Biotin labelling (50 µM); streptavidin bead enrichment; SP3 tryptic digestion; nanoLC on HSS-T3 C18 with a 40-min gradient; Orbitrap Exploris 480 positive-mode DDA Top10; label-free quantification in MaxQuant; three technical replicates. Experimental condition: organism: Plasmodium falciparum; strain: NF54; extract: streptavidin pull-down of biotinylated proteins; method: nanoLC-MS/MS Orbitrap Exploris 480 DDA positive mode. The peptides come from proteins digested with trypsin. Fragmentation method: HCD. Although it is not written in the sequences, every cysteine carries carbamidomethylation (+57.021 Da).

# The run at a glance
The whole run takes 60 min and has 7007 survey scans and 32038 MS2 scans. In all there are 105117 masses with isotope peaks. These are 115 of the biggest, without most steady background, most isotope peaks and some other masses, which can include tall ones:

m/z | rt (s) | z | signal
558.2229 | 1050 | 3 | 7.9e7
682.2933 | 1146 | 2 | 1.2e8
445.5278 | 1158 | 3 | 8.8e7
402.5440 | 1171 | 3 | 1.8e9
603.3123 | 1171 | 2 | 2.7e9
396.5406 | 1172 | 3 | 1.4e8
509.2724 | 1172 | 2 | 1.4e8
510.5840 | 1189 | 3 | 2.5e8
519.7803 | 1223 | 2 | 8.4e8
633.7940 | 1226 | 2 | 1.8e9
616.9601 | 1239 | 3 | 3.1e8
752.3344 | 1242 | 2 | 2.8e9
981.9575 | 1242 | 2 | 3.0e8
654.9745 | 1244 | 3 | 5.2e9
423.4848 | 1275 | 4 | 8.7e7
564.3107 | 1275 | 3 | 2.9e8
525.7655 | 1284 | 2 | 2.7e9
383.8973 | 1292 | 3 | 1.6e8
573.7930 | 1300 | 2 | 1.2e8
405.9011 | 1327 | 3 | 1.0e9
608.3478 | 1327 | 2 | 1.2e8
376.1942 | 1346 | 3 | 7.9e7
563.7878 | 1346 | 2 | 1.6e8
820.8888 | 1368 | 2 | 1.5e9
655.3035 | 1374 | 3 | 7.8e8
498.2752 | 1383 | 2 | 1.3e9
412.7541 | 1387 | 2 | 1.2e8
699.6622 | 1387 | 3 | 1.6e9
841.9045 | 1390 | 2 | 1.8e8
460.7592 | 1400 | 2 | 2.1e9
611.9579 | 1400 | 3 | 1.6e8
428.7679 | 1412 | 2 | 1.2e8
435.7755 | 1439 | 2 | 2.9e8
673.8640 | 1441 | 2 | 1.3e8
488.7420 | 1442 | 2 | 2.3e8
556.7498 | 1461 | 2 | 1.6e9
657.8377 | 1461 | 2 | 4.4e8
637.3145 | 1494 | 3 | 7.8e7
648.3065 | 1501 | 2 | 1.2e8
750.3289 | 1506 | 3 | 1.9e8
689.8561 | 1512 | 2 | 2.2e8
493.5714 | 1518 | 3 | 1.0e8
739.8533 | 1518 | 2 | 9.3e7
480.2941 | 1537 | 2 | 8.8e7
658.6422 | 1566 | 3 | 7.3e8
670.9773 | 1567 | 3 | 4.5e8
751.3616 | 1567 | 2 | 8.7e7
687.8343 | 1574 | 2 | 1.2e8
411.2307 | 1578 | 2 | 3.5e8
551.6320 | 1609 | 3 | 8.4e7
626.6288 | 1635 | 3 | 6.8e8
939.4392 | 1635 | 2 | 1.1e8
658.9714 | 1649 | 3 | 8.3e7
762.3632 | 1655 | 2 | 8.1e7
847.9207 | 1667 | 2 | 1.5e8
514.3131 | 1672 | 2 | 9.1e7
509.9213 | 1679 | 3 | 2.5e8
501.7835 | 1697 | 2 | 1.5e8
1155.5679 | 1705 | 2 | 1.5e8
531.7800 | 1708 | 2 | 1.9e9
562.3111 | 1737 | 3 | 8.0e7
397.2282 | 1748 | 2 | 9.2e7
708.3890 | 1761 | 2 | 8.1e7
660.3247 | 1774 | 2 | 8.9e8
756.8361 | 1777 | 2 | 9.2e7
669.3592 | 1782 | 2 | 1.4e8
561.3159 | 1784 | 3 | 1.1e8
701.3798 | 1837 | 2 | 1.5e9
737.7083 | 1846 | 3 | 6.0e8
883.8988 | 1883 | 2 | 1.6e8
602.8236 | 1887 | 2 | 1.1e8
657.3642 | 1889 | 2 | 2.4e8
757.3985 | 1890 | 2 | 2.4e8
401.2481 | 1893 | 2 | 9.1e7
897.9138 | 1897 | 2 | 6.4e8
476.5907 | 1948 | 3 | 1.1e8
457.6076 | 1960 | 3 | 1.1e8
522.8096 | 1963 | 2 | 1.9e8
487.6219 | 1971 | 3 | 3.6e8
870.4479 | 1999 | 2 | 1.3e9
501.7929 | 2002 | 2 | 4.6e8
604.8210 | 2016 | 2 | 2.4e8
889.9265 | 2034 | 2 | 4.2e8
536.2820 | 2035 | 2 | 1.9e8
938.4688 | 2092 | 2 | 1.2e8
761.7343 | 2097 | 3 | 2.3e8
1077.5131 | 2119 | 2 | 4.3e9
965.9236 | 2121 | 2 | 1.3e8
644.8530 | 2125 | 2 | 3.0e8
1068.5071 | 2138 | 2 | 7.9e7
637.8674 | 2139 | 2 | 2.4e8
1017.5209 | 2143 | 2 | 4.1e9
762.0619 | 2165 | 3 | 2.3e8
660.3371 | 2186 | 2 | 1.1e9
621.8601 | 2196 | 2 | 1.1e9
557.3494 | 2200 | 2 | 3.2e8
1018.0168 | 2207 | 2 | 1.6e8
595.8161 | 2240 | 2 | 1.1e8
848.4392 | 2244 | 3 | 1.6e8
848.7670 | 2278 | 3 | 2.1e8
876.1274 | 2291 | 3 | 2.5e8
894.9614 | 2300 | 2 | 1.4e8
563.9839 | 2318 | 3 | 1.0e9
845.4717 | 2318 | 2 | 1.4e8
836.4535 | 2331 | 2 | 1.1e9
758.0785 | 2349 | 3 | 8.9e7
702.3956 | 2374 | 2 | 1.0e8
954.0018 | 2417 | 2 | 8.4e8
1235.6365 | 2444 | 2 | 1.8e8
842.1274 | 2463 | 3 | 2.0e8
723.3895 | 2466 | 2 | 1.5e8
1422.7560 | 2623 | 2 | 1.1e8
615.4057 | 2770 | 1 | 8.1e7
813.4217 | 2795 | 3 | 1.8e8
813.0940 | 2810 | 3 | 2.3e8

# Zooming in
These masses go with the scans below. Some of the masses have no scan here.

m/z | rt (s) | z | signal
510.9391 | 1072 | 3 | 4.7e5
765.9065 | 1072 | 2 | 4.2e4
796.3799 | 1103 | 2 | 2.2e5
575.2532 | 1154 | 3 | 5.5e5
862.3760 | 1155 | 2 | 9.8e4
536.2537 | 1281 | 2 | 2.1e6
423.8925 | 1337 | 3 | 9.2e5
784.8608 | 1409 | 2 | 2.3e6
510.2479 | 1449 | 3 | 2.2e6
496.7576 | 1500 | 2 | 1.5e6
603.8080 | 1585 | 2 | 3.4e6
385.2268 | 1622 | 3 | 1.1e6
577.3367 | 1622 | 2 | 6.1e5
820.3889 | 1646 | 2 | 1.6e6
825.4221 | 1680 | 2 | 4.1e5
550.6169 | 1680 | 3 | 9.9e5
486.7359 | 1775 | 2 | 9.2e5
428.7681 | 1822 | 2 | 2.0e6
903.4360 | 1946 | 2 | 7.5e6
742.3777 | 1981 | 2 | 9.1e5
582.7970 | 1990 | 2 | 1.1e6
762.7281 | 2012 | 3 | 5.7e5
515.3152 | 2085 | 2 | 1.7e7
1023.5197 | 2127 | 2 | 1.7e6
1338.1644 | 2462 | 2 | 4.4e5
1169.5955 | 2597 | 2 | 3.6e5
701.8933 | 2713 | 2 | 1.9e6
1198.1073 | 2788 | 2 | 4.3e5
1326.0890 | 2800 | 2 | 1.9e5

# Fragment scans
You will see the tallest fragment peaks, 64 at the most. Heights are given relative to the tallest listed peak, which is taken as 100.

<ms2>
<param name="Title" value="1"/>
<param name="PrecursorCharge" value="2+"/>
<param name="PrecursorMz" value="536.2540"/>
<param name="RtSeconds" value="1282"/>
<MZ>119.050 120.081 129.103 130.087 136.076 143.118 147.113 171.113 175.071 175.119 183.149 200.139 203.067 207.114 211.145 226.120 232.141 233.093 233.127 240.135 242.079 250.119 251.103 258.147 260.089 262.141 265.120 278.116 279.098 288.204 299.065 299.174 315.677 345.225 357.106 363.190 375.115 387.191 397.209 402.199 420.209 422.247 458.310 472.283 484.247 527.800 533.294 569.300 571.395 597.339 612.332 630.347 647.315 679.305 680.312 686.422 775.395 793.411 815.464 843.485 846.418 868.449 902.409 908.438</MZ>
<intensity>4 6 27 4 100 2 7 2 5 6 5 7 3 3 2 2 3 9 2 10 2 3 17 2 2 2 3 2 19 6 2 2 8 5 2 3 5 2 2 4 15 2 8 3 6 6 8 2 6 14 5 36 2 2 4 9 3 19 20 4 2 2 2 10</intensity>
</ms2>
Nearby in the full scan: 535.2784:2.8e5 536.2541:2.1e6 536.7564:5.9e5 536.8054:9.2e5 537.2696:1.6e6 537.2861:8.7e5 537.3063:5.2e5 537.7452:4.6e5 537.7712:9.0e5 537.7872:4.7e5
Candidate: YDYPIGTDK
Match probability: 0.99
Fragment annotation: 129.10 (y1-H2O), 130.09 (y1-NH3), 136.08 (immonium Y), 143.12 (IG-CO internal), 147.11 (y1), 171.11 (IG internal), 183.15 (PI-CO internal), 211.15 (PI internal), 251.10 (a2), 258.15 (y5-H2O++), 262.14 (y2), 279.10 (b2), 315.68 (y6++), 363.19 (y3), 397.21 (y7++), 402.20 (y4-H2O), 420.21 (y4), 533.29 (y5), 612.33 (y6-H2O), 630.35 (y6), 775.40 (y7-H2O), 793.41 (y7), 908.44 (y8)
Probable second peptide in the scan: EKEDIILGR (2+, m/z 536.81): 175.12 (y1), 232.14 (y2), 345.23 (y3), 387.19 (b3), 458.31 (y4), 571.40 (y5), 686.42 (y6), 815.46 (y7)

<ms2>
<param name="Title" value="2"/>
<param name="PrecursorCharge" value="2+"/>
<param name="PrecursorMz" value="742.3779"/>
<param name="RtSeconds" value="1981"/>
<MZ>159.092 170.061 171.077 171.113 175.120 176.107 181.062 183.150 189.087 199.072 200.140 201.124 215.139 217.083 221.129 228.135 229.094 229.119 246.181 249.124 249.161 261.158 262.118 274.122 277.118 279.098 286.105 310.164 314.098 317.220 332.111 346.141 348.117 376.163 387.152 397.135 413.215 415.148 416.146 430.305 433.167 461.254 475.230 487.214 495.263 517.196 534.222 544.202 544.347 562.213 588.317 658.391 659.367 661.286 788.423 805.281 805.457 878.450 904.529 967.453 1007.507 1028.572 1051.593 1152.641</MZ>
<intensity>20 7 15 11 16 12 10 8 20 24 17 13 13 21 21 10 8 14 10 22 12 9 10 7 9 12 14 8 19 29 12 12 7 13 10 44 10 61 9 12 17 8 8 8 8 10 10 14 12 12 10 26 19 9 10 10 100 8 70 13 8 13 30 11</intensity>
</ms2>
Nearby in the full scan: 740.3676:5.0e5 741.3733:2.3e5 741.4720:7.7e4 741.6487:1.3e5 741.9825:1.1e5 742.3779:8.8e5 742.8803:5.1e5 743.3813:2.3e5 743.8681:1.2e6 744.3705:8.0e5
Candidate: ESDTFVFNNIAVK
Match probability: 0.99
Fragment annotation: 171.11 (AV internal), 189.09 (a2), 199.07 (b2-H2O), 200.14 (NI-CO internal), 217.08 (b2), 221.13 (TF-CO internal), 228.14 (NI internal), 229.09 (NN internal), 246.18 (y2), 249.12 (TF internal), 262.12 (FN internal), 314.10 (b3-H2O), 317.22 (y3), 332.11 (b3), 376.16 (FNN internal), 413.22 (NNIA internal), 415.15 (b4-H2O), 430.31 (y4), 475.23 (VFNN internal), 495.26 (TFVF internal), 544.35 (y5), 562.21 (b5-H2O), 658.39 (y6), 661.29 (b6-H2O), 788.42 (y7-NH3), 805.46 (y7), 904.53 (y8), 1051.59 (y9), 1152.64 (y10)

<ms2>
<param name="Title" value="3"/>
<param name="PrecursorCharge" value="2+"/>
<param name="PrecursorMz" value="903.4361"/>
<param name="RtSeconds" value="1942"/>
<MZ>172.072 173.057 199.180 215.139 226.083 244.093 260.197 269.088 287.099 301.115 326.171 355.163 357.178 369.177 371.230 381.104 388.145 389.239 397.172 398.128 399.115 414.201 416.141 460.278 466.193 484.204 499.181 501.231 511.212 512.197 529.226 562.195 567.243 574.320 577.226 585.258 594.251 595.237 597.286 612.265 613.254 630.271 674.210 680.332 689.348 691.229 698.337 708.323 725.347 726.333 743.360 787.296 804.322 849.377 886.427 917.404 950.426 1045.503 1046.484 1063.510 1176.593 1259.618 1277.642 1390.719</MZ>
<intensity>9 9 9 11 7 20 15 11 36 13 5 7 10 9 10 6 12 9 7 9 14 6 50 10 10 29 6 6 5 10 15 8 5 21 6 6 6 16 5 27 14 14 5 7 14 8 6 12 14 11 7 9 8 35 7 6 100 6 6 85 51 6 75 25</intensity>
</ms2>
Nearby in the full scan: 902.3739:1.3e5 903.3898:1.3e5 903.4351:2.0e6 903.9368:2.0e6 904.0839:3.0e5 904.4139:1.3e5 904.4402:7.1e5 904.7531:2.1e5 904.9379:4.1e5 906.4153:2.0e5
Candidate: DGNELTLLTCDNAEIK
Match probability: 0.99
Fragment annotation: 172.07 (GN internal), 173.06 (b2), 215.14 (LT internal), 226.08 (NE-H2O internal), 244.09 (NE internal), 260.20 (y2), 269.09 (b3-H2O), 287.10 (b3), 301.12 (GNE internal), 357.18 (NEL internal), 371.23 (y3-H2O), 388.15 (a4), 389.24 (y3), 398.13 (b4-H2O), 399.12 (b4-NH3), 414.20 (GNEL internal), 416.14 (b4), 460.28 (y4), 501.23 (a5), 511.21 (b5-H2O), 512.20 (b5-NH3), 529.23 (b5), 574.32 (y5), 612.27 (b6-H2O), 630.27 (b6), 689.35 (y6), 725.35 (b7-H2O), 726.33 (b7-NH3), 743.36 (b7), 849.38 (y7), 950.43 (y8), 1045.50 (y9-H2O), 1046.48 (y9-NH3), 1063.51 (y9), 1176.59 (y10), 1277.64 (y11), 1390.72 (y12)

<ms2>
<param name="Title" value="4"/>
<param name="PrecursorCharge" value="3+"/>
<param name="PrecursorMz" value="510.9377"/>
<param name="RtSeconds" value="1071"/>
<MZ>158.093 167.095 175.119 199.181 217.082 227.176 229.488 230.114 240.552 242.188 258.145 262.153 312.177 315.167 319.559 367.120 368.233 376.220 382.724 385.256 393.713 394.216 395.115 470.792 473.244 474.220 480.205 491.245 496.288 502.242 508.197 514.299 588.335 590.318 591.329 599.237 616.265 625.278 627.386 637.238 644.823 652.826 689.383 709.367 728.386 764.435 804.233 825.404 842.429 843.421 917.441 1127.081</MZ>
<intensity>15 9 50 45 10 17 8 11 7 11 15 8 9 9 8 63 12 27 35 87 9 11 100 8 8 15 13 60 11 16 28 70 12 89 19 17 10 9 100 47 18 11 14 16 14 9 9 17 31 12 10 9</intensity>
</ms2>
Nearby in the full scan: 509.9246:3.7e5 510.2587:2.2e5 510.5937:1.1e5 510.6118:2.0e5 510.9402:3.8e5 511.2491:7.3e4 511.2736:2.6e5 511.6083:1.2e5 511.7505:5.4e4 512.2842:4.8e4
Candidate: IIKEDENVVDTQK
Match probability: 0.90
Fragment annotation: 199.18 (a2), 227.18 (b2), 258.15 (y2-NH3), 376.22 (y3), 473.24 (y4-H2O), 474.22 (y4-NH3), 491.25 (y4), 590.32 (y5), 652.83 (y11++), 689.38 (y6), 709.37 (y12++), 728.39 (b6), 825.40 (b7-NH3), 842.43 (b7)

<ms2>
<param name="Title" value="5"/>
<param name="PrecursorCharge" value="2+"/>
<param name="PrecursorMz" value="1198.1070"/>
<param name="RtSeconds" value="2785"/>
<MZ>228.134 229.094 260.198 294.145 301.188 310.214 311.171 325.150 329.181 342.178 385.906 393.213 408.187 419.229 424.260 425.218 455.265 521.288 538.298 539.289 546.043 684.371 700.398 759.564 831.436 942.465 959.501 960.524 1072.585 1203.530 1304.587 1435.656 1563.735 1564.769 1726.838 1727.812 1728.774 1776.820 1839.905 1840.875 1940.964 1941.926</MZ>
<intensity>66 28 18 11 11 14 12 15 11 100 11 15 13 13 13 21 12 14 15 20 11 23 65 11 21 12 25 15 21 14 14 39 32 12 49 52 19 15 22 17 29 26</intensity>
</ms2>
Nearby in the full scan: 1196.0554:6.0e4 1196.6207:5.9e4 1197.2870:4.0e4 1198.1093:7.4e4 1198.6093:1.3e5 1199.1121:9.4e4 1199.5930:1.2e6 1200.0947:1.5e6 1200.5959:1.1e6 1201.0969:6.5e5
Candidate: INNITIYDNDFIQFYNFIK
Match probability: 0.99
Fragment annotation: 228.13 (b2), 229.09 (NN internal), 260.20 (y2), 311.17 (NIT-H2O internal), 325.15 (b3-NH3), 329.18 (NIT internal), 342.18 (b3), 455.27 (b4), 538.30 (b5-H2O), 539.29 (b5-NH3), 684.37 (y5), 831.44 (y6), 942.47 (y7-NH3), 959.50 (y7), 1072.59 (y8), 1563.74 (y12), 1564.77 (b13), 1726.84 (y13), 1839.91 (y14), 1940.96 (y15)

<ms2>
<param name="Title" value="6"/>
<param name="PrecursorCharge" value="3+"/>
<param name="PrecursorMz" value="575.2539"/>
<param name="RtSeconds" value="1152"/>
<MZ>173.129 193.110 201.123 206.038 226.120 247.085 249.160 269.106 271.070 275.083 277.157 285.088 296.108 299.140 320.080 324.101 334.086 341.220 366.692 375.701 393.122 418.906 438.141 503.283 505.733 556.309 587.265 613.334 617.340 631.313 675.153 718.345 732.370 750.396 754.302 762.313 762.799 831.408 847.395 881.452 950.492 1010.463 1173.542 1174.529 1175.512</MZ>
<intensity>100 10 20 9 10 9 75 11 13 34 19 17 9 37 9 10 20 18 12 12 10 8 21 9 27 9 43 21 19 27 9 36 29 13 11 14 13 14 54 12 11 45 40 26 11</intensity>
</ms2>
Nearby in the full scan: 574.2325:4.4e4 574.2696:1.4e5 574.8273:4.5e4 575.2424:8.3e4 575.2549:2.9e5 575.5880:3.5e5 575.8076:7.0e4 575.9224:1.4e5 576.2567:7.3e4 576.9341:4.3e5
Candidate: NCYIYYDDNNNKK
Match probability: 0.99
Fragment annotation: 247.09 (a2), 275.08 (b2), 366.69 (y6++), 505.73 (y8++), 587.27 (y9++), 617.34 (y5), 732.37 (y6), 847.40 (y7), 1010.46 (y8)

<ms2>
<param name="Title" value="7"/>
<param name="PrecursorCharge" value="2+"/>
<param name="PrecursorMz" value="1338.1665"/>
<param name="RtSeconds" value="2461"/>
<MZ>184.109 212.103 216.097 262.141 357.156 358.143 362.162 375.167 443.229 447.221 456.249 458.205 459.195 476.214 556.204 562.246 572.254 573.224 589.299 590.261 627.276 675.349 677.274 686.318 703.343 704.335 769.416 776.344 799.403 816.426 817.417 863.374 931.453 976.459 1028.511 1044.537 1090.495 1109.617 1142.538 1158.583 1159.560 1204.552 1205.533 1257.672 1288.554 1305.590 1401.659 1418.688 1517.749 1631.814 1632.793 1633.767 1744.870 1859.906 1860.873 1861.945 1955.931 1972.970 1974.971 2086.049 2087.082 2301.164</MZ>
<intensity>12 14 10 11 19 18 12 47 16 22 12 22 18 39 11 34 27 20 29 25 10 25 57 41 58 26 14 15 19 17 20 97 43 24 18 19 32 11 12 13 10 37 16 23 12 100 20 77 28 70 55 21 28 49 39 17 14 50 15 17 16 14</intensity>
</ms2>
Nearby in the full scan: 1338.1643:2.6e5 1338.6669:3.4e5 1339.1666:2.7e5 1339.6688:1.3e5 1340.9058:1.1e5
Candidate: NPYTNILDINVITNNISVDDNADK
Match probability: 0.99
Fragment annotation: 184.11 (a2), 212.10 (b2), 216.10 (TN internal), 262.14 (y2), 357.16 (b3-H2O), 358.14 (b3-NH3), 375.17 (b3), 443.23 (ITNN internal), 447.22 (y4), 456.25 (NILD internal), 458.21 (b4-H2O), 476.21 (b4), 562.25 (y5), 572.25 (b5-H2O), 573.22 (b5-NH3), 589.30 (PYTNI internal), 590.26 (b5), 675.35 (a6), 677.27 (y6), 686.32 (b6-NH3), 703.34 (b6), 776.34 (y7), 799.40 (b7-NH3), 816.43 (b7), 863.37 (y8), 931.45 (b8), 976.46 (y9), 1044.54 (b9), 1090.50 (y10), 1158.58 (b10), 1204.55 (y11), 1288.55 (y12-NH3), 1305.59 (y12), 1401.66 (y13-NH3), 1418.69 (y13), 1517.75 (y14), 1744.87 (y16), 1859.91 (y17), 1972.97 (y18), 2086.05 (y19), 2301.16 (y21)

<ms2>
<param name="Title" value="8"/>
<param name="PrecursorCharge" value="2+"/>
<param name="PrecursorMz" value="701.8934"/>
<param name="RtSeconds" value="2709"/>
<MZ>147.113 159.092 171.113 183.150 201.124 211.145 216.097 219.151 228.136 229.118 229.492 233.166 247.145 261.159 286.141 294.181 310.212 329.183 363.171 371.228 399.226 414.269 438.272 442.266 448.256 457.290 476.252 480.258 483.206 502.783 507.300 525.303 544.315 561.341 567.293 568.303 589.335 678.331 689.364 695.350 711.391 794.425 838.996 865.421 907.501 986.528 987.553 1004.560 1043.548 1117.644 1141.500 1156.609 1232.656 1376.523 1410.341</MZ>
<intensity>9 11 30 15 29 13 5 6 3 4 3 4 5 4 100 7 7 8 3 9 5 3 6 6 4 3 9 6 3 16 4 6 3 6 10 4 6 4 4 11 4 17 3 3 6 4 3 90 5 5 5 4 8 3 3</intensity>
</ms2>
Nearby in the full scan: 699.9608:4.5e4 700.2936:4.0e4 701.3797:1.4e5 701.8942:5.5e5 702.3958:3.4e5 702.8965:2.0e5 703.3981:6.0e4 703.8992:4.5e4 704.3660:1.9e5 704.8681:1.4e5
Candidate: GIDIPLVQSWFK
Match probability: 0.99
Fragment annotation: 147.11 (y1), 159.09 (immonium W), 171.11 (b2), 183.15 (IP-CO internal), 201.12 (ID-CO internal), 211.15 (IP internal), 216.10 (QS internal), 228.14 (VQ internal), 229.12 (ID internal), 286.14 (b3), 294.18 (y2), 310.21 (PLV internal), 371.23 (a4), 399.23 (b4), 438.27 (PLVQ internal), 480.26 (y3), 502.78 (y8++), 525.30 (PLVQS internal), 567.29 (y4), 678.33 (y5-NH3), 695.35 (y5), 794.43 (y6), 907.50 (y7), 1004.56 (y8), 1117.64 (y9), 1232.66 (y10)

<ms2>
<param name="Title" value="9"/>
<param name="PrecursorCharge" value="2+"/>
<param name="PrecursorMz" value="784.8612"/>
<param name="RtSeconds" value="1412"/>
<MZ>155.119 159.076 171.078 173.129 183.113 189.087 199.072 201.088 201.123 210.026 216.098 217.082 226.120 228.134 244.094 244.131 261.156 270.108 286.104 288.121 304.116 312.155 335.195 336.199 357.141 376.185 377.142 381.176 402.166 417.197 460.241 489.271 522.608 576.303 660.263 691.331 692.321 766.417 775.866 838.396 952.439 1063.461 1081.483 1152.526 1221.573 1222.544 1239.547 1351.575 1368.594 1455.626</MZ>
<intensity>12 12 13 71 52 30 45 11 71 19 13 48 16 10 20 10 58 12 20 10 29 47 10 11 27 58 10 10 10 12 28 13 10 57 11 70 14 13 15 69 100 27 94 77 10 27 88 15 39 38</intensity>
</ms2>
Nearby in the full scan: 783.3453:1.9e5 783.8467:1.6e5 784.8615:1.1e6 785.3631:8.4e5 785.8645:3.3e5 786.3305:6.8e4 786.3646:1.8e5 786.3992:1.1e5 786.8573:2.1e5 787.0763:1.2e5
Candidate: LSESAENFDSLDNK
Match probability: 0.99
Fragment annotation: 159.08 (SA internal), 173.13 (a2), 183.11 (b2-H2O), 189.09 (SE-CO internal), 199.07 (SE-H2O internal), 201.09 (AE internal), 201.12 (b2), 216.10 (EN-CO internal), 217.08 (SE internal), 244.09 (EN internal), 244.13 (y2-NH3), 261.16 (y2), 270.11 (ESA-H2O internal), 286.10 (SES-H2O internal), 288.12 (ESA internal), 304.12 (SES internal), 312.16 (b3-H2O), 376.19 (y3), 402.17 (SAEN internal), 417.20 (b4), 489.27 (y4), 576.30 (y5), 691.33 (y6), 775.87 (precursor-H2O++), 838.40 (y7), 952.44 (y8), 1063.46 (y9-H2O), 1081.48 (y9), 1152.53 (y10), 1222.54 (y11-NH3), 1239.55 (y11), 1351.58 (y12-NH3), 1368.59 (y12), 1455.63 (y13)

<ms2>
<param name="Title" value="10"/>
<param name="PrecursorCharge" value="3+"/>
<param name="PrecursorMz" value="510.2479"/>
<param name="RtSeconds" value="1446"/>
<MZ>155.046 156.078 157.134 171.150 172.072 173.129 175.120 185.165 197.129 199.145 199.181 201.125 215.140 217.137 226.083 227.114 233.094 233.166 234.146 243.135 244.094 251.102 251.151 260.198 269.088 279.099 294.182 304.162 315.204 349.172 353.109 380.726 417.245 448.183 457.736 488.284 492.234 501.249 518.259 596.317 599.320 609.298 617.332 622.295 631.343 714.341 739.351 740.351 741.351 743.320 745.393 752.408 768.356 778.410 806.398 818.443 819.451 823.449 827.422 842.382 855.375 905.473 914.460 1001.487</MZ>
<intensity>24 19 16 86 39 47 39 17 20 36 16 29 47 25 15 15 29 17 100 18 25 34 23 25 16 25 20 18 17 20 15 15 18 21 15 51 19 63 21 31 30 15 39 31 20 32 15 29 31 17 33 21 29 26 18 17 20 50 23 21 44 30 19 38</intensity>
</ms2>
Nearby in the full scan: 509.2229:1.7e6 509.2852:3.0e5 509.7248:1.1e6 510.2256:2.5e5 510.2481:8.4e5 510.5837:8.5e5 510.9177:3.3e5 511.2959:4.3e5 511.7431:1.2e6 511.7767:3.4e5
Candidate: GNNELSSLDHLDSK
Match probability: 0.99
Fragment annotation: 155.05 (b2-NH3), 172.07 (b2), 234.15 (y2), 269.09 (b3-NH3), 349.17 (y3), 457.74 (y8++), 501.25 (y9++), 599.32 (y5), 714.34 (y6), 827.42 (y7), 914.46 (y8), 1001.49 (y9)

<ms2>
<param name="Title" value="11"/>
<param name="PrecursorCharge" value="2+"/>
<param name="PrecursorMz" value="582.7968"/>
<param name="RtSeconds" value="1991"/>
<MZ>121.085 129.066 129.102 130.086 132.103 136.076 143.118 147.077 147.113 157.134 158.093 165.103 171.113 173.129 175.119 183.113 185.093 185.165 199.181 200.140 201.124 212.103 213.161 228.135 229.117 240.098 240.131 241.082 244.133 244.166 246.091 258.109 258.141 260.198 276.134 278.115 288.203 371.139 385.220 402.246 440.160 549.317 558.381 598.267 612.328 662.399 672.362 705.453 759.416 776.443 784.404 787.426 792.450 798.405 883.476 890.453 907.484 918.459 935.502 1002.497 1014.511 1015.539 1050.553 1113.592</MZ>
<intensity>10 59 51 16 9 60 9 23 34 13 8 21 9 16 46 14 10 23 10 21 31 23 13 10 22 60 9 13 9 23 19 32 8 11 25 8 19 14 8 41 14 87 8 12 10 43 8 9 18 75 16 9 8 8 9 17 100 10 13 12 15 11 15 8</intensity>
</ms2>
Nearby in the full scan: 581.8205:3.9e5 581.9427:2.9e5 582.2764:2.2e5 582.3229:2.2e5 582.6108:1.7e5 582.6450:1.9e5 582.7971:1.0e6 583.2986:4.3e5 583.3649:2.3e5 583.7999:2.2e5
Candidate: EQMNLFNLR
Match probability: 0.99
Fragment annotation: 158.09 (y1-NH3), 175.12 (y1), 200.14 (NL-CO internal), 228.14 (NL internal), 240.10 (b2-H2O), 241.08 (b2-NH3), 246.09 (MN internal), 258.11 (b2), 288.20 (y2), 371.14 (b3-H2O), 385.22 (y3-NH3), 402.25 (y3), 549.32 (y4), 598.27 (b5-H2O), 662.40 (y5), 759.42 (y6-NH3), 776.44 (y6), 890.45 (y7-NH3), 907.48 (y7)

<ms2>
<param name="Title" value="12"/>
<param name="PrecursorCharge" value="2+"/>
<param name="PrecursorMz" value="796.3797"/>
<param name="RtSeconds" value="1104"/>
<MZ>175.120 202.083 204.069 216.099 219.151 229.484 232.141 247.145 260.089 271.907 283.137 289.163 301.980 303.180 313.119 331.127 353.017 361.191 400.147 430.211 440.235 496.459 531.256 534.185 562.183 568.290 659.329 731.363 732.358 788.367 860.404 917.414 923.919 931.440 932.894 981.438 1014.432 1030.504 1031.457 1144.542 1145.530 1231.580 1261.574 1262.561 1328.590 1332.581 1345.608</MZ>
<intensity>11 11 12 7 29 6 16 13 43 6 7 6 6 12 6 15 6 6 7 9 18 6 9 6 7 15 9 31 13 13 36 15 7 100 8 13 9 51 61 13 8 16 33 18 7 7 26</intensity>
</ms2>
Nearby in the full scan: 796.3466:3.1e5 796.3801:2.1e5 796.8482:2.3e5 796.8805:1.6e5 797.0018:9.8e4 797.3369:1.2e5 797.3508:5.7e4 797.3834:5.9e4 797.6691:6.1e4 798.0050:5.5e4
Candidate: FVNSINEEQNQNR
Match probability: 0.99
Fragment annotation: 175.12 (y1), 219.15 (a2), 247.15 (b2), 289.16 (y2), 361.19 (b3), 430.21 (b4-H2O), 531.26 (y4), 659.33 (y5), 788.37 (y6), 917.41 (y7), 1014.43 (y8-NH3), 1031.46 (y8), 1144.54 (y9), 1231.58 (y10), 1328.59 (y11-NH3), 1345.61 (y11)

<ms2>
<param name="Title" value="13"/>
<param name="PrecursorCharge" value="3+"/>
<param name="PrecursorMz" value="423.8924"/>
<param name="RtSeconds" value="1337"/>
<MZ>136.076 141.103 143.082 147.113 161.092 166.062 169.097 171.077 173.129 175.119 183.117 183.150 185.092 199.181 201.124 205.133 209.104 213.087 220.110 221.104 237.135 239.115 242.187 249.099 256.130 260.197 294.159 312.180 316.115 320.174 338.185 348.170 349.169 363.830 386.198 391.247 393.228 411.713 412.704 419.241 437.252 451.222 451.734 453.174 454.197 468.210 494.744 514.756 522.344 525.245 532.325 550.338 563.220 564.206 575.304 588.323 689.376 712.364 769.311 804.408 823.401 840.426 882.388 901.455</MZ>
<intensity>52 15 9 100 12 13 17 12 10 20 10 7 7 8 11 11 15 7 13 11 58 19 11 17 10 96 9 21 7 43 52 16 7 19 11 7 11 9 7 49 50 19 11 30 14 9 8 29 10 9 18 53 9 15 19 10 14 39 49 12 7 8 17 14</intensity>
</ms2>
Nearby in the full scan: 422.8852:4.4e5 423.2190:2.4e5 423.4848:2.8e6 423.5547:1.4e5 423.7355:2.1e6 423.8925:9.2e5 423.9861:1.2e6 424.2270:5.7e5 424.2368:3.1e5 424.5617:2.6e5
Candidate: LPASPDTYIHR
Match probability: 0.90
Fragment annotation: 136.08 (immonium Y), 175.12 (y1), 183.15 (a2), 312.18 (y2), 386.20 (y10+++), 451.22 (y7++), 494.74 (y8++), 588.32 (y4), 689.38 (y5), 804.41 (y6), 901.46 (y7)

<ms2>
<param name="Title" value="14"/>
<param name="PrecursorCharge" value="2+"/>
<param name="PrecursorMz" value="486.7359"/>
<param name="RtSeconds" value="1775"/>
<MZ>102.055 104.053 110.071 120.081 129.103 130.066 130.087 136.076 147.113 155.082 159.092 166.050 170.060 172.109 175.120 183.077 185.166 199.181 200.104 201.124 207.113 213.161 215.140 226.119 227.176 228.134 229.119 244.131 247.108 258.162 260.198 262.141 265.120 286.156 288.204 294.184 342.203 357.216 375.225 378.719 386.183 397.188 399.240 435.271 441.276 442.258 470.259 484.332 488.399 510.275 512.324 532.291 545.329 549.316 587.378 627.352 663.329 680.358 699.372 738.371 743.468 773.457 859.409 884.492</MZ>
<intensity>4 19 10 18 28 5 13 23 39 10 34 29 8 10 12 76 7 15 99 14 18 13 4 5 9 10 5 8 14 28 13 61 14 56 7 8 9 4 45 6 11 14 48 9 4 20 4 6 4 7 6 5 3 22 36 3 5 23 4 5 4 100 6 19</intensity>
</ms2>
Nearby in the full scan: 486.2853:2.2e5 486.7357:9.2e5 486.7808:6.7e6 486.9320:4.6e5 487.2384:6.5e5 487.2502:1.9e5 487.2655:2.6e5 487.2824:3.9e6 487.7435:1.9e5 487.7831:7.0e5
Candidate: EYMNFLR
Match probability: 0.90
Fragment annotation: 102.06 (a1), 104.05 (immonium M), 120.08 (immonium F), 136.08 (immonium Y), 175.12 (y1), 265.12 (a2), 288.20 (y2), 435.27 (y3), 532.29 (y4-NH3), 549.32 (y4), 663.33 (y5-NH3), 680.36 (y5)

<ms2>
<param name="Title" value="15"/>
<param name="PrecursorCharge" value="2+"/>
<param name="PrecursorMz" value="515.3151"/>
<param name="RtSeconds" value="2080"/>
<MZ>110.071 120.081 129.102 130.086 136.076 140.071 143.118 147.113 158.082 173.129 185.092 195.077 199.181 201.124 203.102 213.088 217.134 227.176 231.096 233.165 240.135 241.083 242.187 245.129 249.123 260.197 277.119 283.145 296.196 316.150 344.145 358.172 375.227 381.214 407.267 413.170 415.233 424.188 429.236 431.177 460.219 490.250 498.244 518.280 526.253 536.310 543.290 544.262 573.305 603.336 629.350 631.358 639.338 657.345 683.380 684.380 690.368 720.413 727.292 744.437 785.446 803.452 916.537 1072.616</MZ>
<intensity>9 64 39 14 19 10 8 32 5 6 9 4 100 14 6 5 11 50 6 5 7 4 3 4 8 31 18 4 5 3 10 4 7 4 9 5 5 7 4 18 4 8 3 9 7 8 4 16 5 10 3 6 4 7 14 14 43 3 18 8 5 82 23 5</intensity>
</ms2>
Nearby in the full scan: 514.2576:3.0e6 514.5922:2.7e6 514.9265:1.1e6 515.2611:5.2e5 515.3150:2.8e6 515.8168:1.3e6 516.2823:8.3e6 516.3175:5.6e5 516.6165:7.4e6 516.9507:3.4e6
Candidate: ILLSLDDIK
Match probability: 0.99
Fragment annotation: 129.10 (y1-H2O), 130.09 (y1-NH3), 147.11 (y1), 173.13 (LS-CO internal), 199.18 (a2), 201.12 (LS internal), 227.18 (b2), 242.19 (y2-H2O), 260.20 (y2), 316.15 (SLD internal), 344.15 (LDD internal), 375.23 (y3), 429.24 (LSLD internal), 431.18 (SLDD internal), 490.25 (y4), 603.34 (y5), 690.37 (y6), 785.45 (y7-H2O), 803.45 (y7), 916.54 (y8)
Probable second peptide in the scan: ETPFTNILIHAYK (3+, m/z 516.28): 231.10 (b2), 381.21 (y3), 631.36 (y5), 744.44 (y6), 1072.62 (y9)

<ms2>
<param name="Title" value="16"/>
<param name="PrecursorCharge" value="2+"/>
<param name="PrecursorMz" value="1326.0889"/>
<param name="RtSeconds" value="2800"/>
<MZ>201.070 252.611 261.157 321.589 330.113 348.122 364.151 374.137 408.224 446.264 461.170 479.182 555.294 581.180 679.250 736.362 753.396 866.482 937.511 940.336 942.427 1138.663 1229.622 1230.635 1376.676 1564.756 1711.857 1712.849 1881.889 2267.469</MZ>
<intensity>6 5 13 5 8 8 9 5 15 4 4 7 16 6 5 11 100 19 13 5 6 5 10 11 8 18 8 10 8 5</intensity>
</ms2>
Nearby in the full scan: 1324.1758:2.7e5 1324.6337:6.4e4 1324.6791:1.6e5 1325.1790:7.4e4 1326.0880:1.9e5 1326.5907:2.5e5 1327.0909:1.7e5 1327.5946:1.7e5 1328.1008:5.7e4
Candidate: MSEFDSNEFSTFYEALPTFFNK
Match probability: 0.99
Fragment annotation: 201.07 (b2-H2O), 261.16 (y2), 330.11 (b3-H2O), 348.12 (b3), 364.15 (SEF internal), 408.22 (y3), 555.29 (y4), 679.25 (b6-H2O), 736.36 (y6-NH3), 753.40 (y6), 866.48 (y7), 937.51 (y8), 940.34 (b8), 1229.62 (y10), 1230.64 (y10 isotope), 1376.68 (y11), 1564.76 (y13), 1711.86 (y14), 1712.85 (y14 isotope)

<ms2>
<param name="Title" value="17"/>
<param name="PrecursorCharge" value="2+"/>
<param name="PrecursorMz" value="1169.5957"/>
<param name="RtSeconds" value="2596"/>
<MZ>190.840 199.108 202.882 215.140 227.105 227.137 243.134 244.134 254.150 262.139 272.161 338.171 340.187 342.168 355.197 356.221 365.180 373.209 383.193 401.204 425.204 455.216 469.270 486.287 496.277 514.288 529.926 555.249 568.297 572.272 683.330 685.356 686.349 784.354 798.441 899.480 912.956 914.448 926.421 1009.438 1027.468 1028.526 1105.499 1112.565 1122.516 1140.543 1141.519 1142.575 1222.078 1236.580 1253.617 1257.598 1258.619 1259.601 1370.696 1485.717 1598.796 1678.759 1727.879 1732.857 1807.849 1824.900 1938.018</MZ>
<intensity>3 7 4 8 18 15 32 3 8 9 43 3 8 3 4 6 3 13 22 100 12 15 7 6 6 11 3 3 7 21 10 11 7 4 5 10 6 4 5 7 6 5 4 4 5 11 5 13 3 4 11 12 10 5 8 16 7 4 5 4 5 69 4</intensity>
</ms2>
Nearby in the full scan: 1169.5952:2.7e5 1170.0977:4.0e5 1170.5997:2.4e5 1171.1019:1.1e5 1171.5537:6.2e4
Candidate: SAIEIPEIDIDNETLIFYDK
Match probability: 0.99
Fragment annotation: 199.11 (PE-CO internal), 215.14 (TL internal), 227.11 (PE internal), 243.13 (IE internal), 254.15 (b3-H2O), 262.14 (y2), 272.16 (b3), 340.19 (EIP internal), 356.22 (IEI internal), 373.21 (a4), 383.19 (b4-H2O), 401.20 (b4), 425.20 (y3), 455.22 (PEID internal), 496.28 (b5-H2O), 514.29 (b5), 555.25 (y4-NH3), 568.30 (PEIDI internal), 572.27 (y4), 683.33 (PEIDID internal), 685.36 (y5), 798.44 (y6), 899.48 (y7), 912.96 (y15++), 1028.53 (y8), 1142.58 (y9), 1257.60 (y10), 1370.70 (y11), 1485.72 (y12), 1598.80 (y13), 1824.90 (y15)

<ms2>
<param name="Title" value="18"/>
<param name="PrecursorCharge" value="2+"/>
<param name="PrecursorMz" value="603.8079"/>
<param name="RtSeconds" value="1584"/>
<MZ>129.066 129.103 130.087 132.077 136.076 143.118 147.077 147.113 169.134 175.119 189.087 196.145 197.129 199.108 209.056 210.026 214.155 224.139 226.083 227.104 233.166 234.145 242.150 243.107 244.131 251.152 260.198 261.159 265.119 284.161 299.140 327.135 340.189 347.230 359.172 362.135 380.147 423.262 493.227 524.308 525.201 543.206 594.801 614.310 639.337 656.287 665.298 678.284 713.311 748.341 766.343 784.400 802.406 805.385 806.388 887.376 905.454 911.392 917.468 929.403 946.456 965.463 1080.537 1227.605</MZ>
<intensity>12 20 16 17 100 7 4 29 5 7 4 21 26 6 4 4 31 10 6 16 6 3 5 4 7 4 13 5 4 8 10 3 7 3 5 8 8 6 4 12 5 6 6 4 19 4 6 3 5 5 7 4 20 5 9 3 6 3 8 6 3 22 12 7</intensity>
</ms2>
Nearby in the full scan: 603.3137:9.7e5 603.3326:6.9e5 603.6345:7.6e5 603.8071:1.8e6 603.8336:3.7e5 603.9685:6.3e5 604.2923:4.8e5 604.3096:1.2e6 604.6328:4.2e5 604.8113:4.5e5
Candidate: QIYYDTYIK
Match probability: 0.99
Fragment annotation: 129.10 (y1-H2O), 130.09 (y1-NH3), 136.08 (immonium Y), 147.11 (y1), 214.16 (a2), 224.14 (b2-H2O), 242.15 (b2), 260.20 (y2), 265.12 (TY internal), 299.14 (YY-CO internal), 327.14 (YY internal), 362.14 (YDT-H2O internal), 380.15 (YDT internal), 423.26 (y3), 493.23 (DTYI internal), 524.31 (y4), 543.21 (YYDT internal), 594.80 (precursor-H2O++), 639.34 (y5), 665.30 (b5-H2O), 766.34 (b6-H2O), 802.41 (y6), 929.40 (b7-H2O), 965.46 (y7)

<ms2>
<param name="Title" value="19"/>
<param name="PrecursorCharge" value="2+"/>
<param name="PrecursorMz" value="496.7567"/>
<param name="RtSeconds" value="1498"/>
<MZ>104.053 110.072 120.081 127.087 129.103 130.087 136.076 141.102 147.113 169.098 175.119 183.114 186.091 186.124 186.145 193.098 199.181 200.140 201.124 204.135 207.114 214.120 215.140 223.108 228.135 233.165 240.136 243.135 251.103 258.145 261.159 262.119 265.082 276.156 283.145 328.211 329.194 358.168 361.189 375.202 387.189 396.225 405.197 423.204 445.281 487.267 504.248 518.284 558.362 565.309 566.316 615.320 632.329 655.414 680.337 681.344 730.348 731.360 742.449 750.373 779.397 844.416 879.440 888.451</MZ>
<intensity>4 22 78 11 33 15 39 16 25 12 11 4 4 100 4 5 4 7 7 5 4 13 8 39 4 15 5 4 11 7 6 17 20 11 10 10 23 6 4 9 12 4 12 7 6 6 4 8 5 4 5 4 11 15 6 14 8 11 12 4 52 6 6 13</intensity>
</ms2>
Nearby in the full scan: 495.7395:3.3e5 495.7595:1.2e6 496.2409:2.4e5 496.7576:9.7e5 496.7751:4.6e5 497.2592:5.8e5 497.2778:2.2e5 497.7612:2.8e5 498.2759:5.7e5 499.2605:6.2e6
Candidate: NVFNIEEK
Match probability: 0.99
Fragment annotation: 120.08 (immonium F), 129.10 (y1-H2O), 130.09 (y1-NH3), 147.11 (y1), 186.12 (a2), 214.12 (b2), 258.15 (y2-H2O), 276.16 (y2), 361.19 (b3), 375.20 (FNI internal), 387.19 (y3-H2O), 405.20 (y3), 504.25 (FNIE internal), 518.28 (y4), 632.33 (y5), 779.40 (y6)

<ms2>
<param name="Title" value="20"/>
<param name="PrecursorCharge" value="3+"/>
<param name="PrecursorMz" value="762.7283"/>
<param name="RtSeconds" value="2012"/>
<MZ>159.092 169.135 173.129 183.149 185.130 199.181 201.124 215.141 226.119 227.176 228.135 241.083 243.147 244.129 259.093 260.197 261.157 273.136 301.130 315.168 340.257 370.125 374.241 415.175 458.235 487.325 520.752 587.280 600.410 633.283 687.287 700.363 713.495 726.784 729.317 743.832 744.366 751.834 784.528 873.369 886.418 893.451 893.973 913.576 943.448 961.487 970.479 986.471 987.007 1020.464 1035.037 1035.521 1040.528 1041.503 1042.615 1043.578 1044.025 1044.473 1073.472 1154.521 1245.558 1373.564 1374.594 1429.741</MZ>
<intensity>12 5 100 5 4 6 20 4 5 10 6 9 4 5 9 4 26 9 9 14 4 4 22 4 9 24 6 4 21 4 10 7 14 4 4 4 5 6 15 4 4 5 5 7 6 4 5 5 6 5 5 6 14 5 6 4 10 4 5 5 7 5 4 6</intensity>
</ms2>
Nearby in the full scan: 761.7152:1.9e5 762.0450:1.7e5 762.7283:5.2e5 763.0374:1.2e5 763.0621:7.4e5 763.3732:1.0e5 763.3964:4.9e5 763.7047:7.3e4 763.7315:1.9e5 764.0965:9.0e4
Candidate: SINWNNKEEEEEAIILLNK
Match probability: 0.99
Fragment annotation: 159.09 (immonium W), 173.13 (a2), 185.13 (AI internal), 199.18 (II-CO internal), 201.12 (b2), 227.18 (II internal), 228.14 (IN internal), 241.08 (EE-H2O internal), 243.15 (y2-H2O), 244.13 (y2-NH3), 259.09 (EE internal), 261.16 (y2), 273.14 (NW-CO internal), 301.13 (NW internal), 315.17 (b3), 340.26 (IIL internal), 374.24 (y3), 415.18 (NWN internal), 487.33 (y4), 600.41 (y5), 713.50 (y6), 751.83 (b12++), 784.53 (y7), 913.58 (y8), 986.47 (b8), 1042.62 (y9), 1429.74 (y12)

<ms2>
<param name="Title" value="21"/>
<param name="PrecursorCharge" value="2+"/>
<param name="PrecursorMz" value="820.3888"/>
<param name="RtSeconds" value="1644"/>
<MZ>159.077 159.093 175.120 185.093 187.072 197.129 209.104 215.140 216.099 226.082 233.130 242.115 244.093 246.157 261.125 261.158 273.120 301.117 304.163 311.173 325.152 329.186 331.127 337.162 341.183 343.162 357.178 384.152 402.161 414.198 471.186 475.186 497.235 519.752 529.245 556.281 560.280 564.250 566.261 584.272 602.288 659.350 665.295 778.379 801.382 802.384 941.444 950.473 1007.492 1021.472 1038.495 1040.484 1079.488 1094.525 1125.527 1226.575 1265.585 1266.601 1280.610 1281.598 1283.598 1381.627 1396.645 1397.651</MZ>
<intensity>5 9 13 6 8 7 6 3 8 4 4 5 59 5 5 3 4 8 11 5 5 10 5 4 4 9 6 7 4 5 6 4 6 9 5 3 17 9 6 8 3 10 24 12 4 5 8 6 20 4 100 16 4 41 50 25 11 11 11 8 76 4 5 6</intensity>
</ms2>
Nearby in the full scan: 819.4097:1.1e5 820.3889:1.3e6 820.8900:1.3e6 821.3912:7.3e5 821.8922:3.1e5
Candidate: GGEIGTSPYITMEER
Match probability: 0.99
Fragment annotation: 159.08 (GT internal), 175.12 (y1), 185.09 (SP internal), 187.07 (GE internal), 197.13 (IT-H2O internal), 215.14 (IT internal), 216.10 (a3), 226.08 (b3-H2O), 233.13 (PY-CO internal), 244.09 (b3), 261.13 (PY internal), 304.16 (y2), 343.16 (GTSP internal), 357.18 (b4), 414.20 (b5), 497.24 (b6-H2O), 519.75 (y8++), 564.25 (y4), 584.27 (b7-H2O), 665.30 (y5), 778.38 (y6), 941.44 (y7), 1021.47 (y8-NH3), 1038.50 (y8), 1125.53 (y9), 1226.58 (y10), 1265.59 (y11-H2O), 1283.60 (y11)

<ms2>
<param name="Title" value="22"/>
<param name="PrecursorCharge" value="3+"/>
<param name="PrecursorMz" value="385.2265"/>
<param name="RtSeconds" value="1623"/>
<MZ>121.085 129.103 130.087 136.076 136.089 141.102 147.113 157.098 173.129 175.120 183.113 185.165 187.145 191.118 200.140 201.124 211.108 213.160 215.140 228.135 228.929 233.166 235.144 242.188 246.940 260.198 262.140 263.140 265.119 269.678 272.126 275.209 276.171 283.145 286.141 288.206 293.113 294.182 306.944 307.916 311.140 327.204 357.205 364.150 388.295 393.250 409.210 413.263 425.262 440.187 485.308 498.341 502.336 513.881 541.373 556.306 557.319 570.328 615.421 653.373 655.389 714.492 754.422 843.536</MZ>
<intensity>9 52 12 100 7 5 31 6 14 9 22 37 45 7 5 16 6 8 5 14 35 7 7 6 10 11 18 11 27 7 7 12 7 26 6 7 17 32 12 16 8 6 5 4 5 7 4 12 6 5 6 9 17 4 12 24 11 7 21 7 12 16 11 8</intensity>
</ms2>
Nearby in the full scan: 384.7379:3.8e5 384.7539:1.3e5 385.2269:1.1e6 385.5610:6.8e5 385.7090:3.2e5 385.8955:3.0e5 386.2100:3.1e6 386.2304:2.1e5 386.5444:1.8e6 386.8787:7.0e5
Candidate: FYEVLNLKK
Match probability: 0.99
Fragment annotation: 129.10 (y1-H2O), 130.09 (y1-NH3), 136.08 (immonium Y), 147.11 (y1), 275.21 (y2), 283.15 (a2), 311.14 (b2), 327.20 (VLN internal), 388.30 (y3), 413.26 (y7-H2O++), 440.19 (b3), 485.31 (y4-NH3), 502.34 (y4), 615.42 (y5), 714.49 (y6), 843.54 (y7)

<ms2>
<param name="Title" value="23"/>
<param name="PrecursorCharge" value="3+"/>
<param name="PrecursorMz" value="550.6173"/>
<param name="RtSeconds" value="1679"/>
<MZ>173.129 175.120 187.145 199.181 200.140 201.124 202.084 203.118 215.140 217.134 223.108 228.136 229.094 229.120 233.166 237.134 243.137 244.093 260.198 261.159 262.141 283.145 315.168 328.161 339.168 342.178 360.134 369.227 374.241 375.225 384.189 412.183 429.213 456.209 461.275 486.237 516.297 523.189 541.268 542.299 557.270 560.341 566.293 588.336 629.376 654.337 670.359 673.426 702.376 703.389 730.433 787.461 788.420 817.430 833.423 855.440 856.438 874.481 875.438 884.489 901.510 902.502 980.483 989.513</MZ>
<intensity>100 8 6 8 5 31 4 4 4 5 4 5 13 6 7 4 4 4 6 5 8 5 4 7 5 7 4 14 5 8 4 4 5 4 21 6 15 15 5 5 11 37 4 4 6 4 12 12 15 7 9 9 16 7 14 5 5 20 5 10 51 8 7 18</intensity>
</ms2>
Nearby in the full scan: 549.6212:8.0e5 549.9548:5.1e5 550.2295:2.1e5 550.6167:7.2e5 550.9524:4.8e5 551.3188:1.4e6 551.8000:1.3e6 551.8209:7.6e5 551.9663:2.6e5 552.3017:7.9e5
Candidate: NKNEALFMNNVIDK
Match probability: 0.90
Fragment annotation: 262.14 (y2), 375.23 (y3), 486.24 (b4), 557.27 (b5), 588.34 (y5), 670.36 (b6), 702.38 (y6), 817.43 (b7), 833.42 (y7), 980.48 (y8)

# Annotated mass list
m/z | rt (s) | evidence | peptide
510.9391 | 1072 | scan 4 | IIKEDENVVDTQK
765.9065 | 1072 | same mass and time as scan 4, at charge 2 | IIKEDENVVDTQK
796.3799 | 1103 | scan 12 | FVNSINEEQNQNR
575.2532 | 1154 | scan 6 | NCYIYYDDNNNKK
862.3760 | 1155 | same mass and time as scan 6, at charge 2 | NCYIYYDDNNNKK
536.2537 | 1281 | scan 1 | YDYPIGTDK
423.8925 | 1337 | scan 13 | LPASPDTYIHR
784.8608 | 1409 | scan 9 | LSESAENFDSLDNK
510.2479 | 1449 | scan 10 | GNNELSSLDHLDSK
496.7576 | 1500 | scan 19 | NVFNIEEK
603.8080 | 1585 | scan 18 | QIYYDTYIK
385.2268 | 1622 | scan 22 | FYEVLNLKK
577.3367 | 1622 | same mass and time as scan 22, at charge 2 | FYEVLNLKK
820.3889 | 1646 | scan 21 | GGEIGTSPYITMEER
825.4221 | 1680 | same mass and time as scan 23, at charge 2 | NKNEALFMNNVIDK
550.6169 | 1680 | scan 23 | NKNEALFMNNVIDK
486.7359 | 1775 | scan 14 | EYMNFLR
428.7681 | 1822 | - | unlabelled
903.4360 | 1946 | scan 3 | DGNELTLLTCDNAEIK
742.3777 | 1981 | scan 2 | ESDTFVFNNIAVK
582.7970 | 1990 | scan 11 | EQMNLFNLR
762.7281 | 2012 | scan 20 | SINWNNKEEEEEAIILLNK
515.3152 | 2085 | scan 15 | ILLSLDDIK
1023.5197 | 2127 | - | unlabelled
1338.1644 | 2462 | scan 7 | NPYTNILDINVITNNISVDDNADK
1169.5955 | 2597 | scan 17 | SAIEIPEIDIDNETLIFYDK
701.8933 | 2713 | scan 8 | GIDIPLVQSWFK
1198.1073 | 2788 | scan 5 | INNITIYDNDFIQFYNFIK
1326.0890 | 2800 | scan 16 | MSEFDSNEFSTFYEALPTFFNK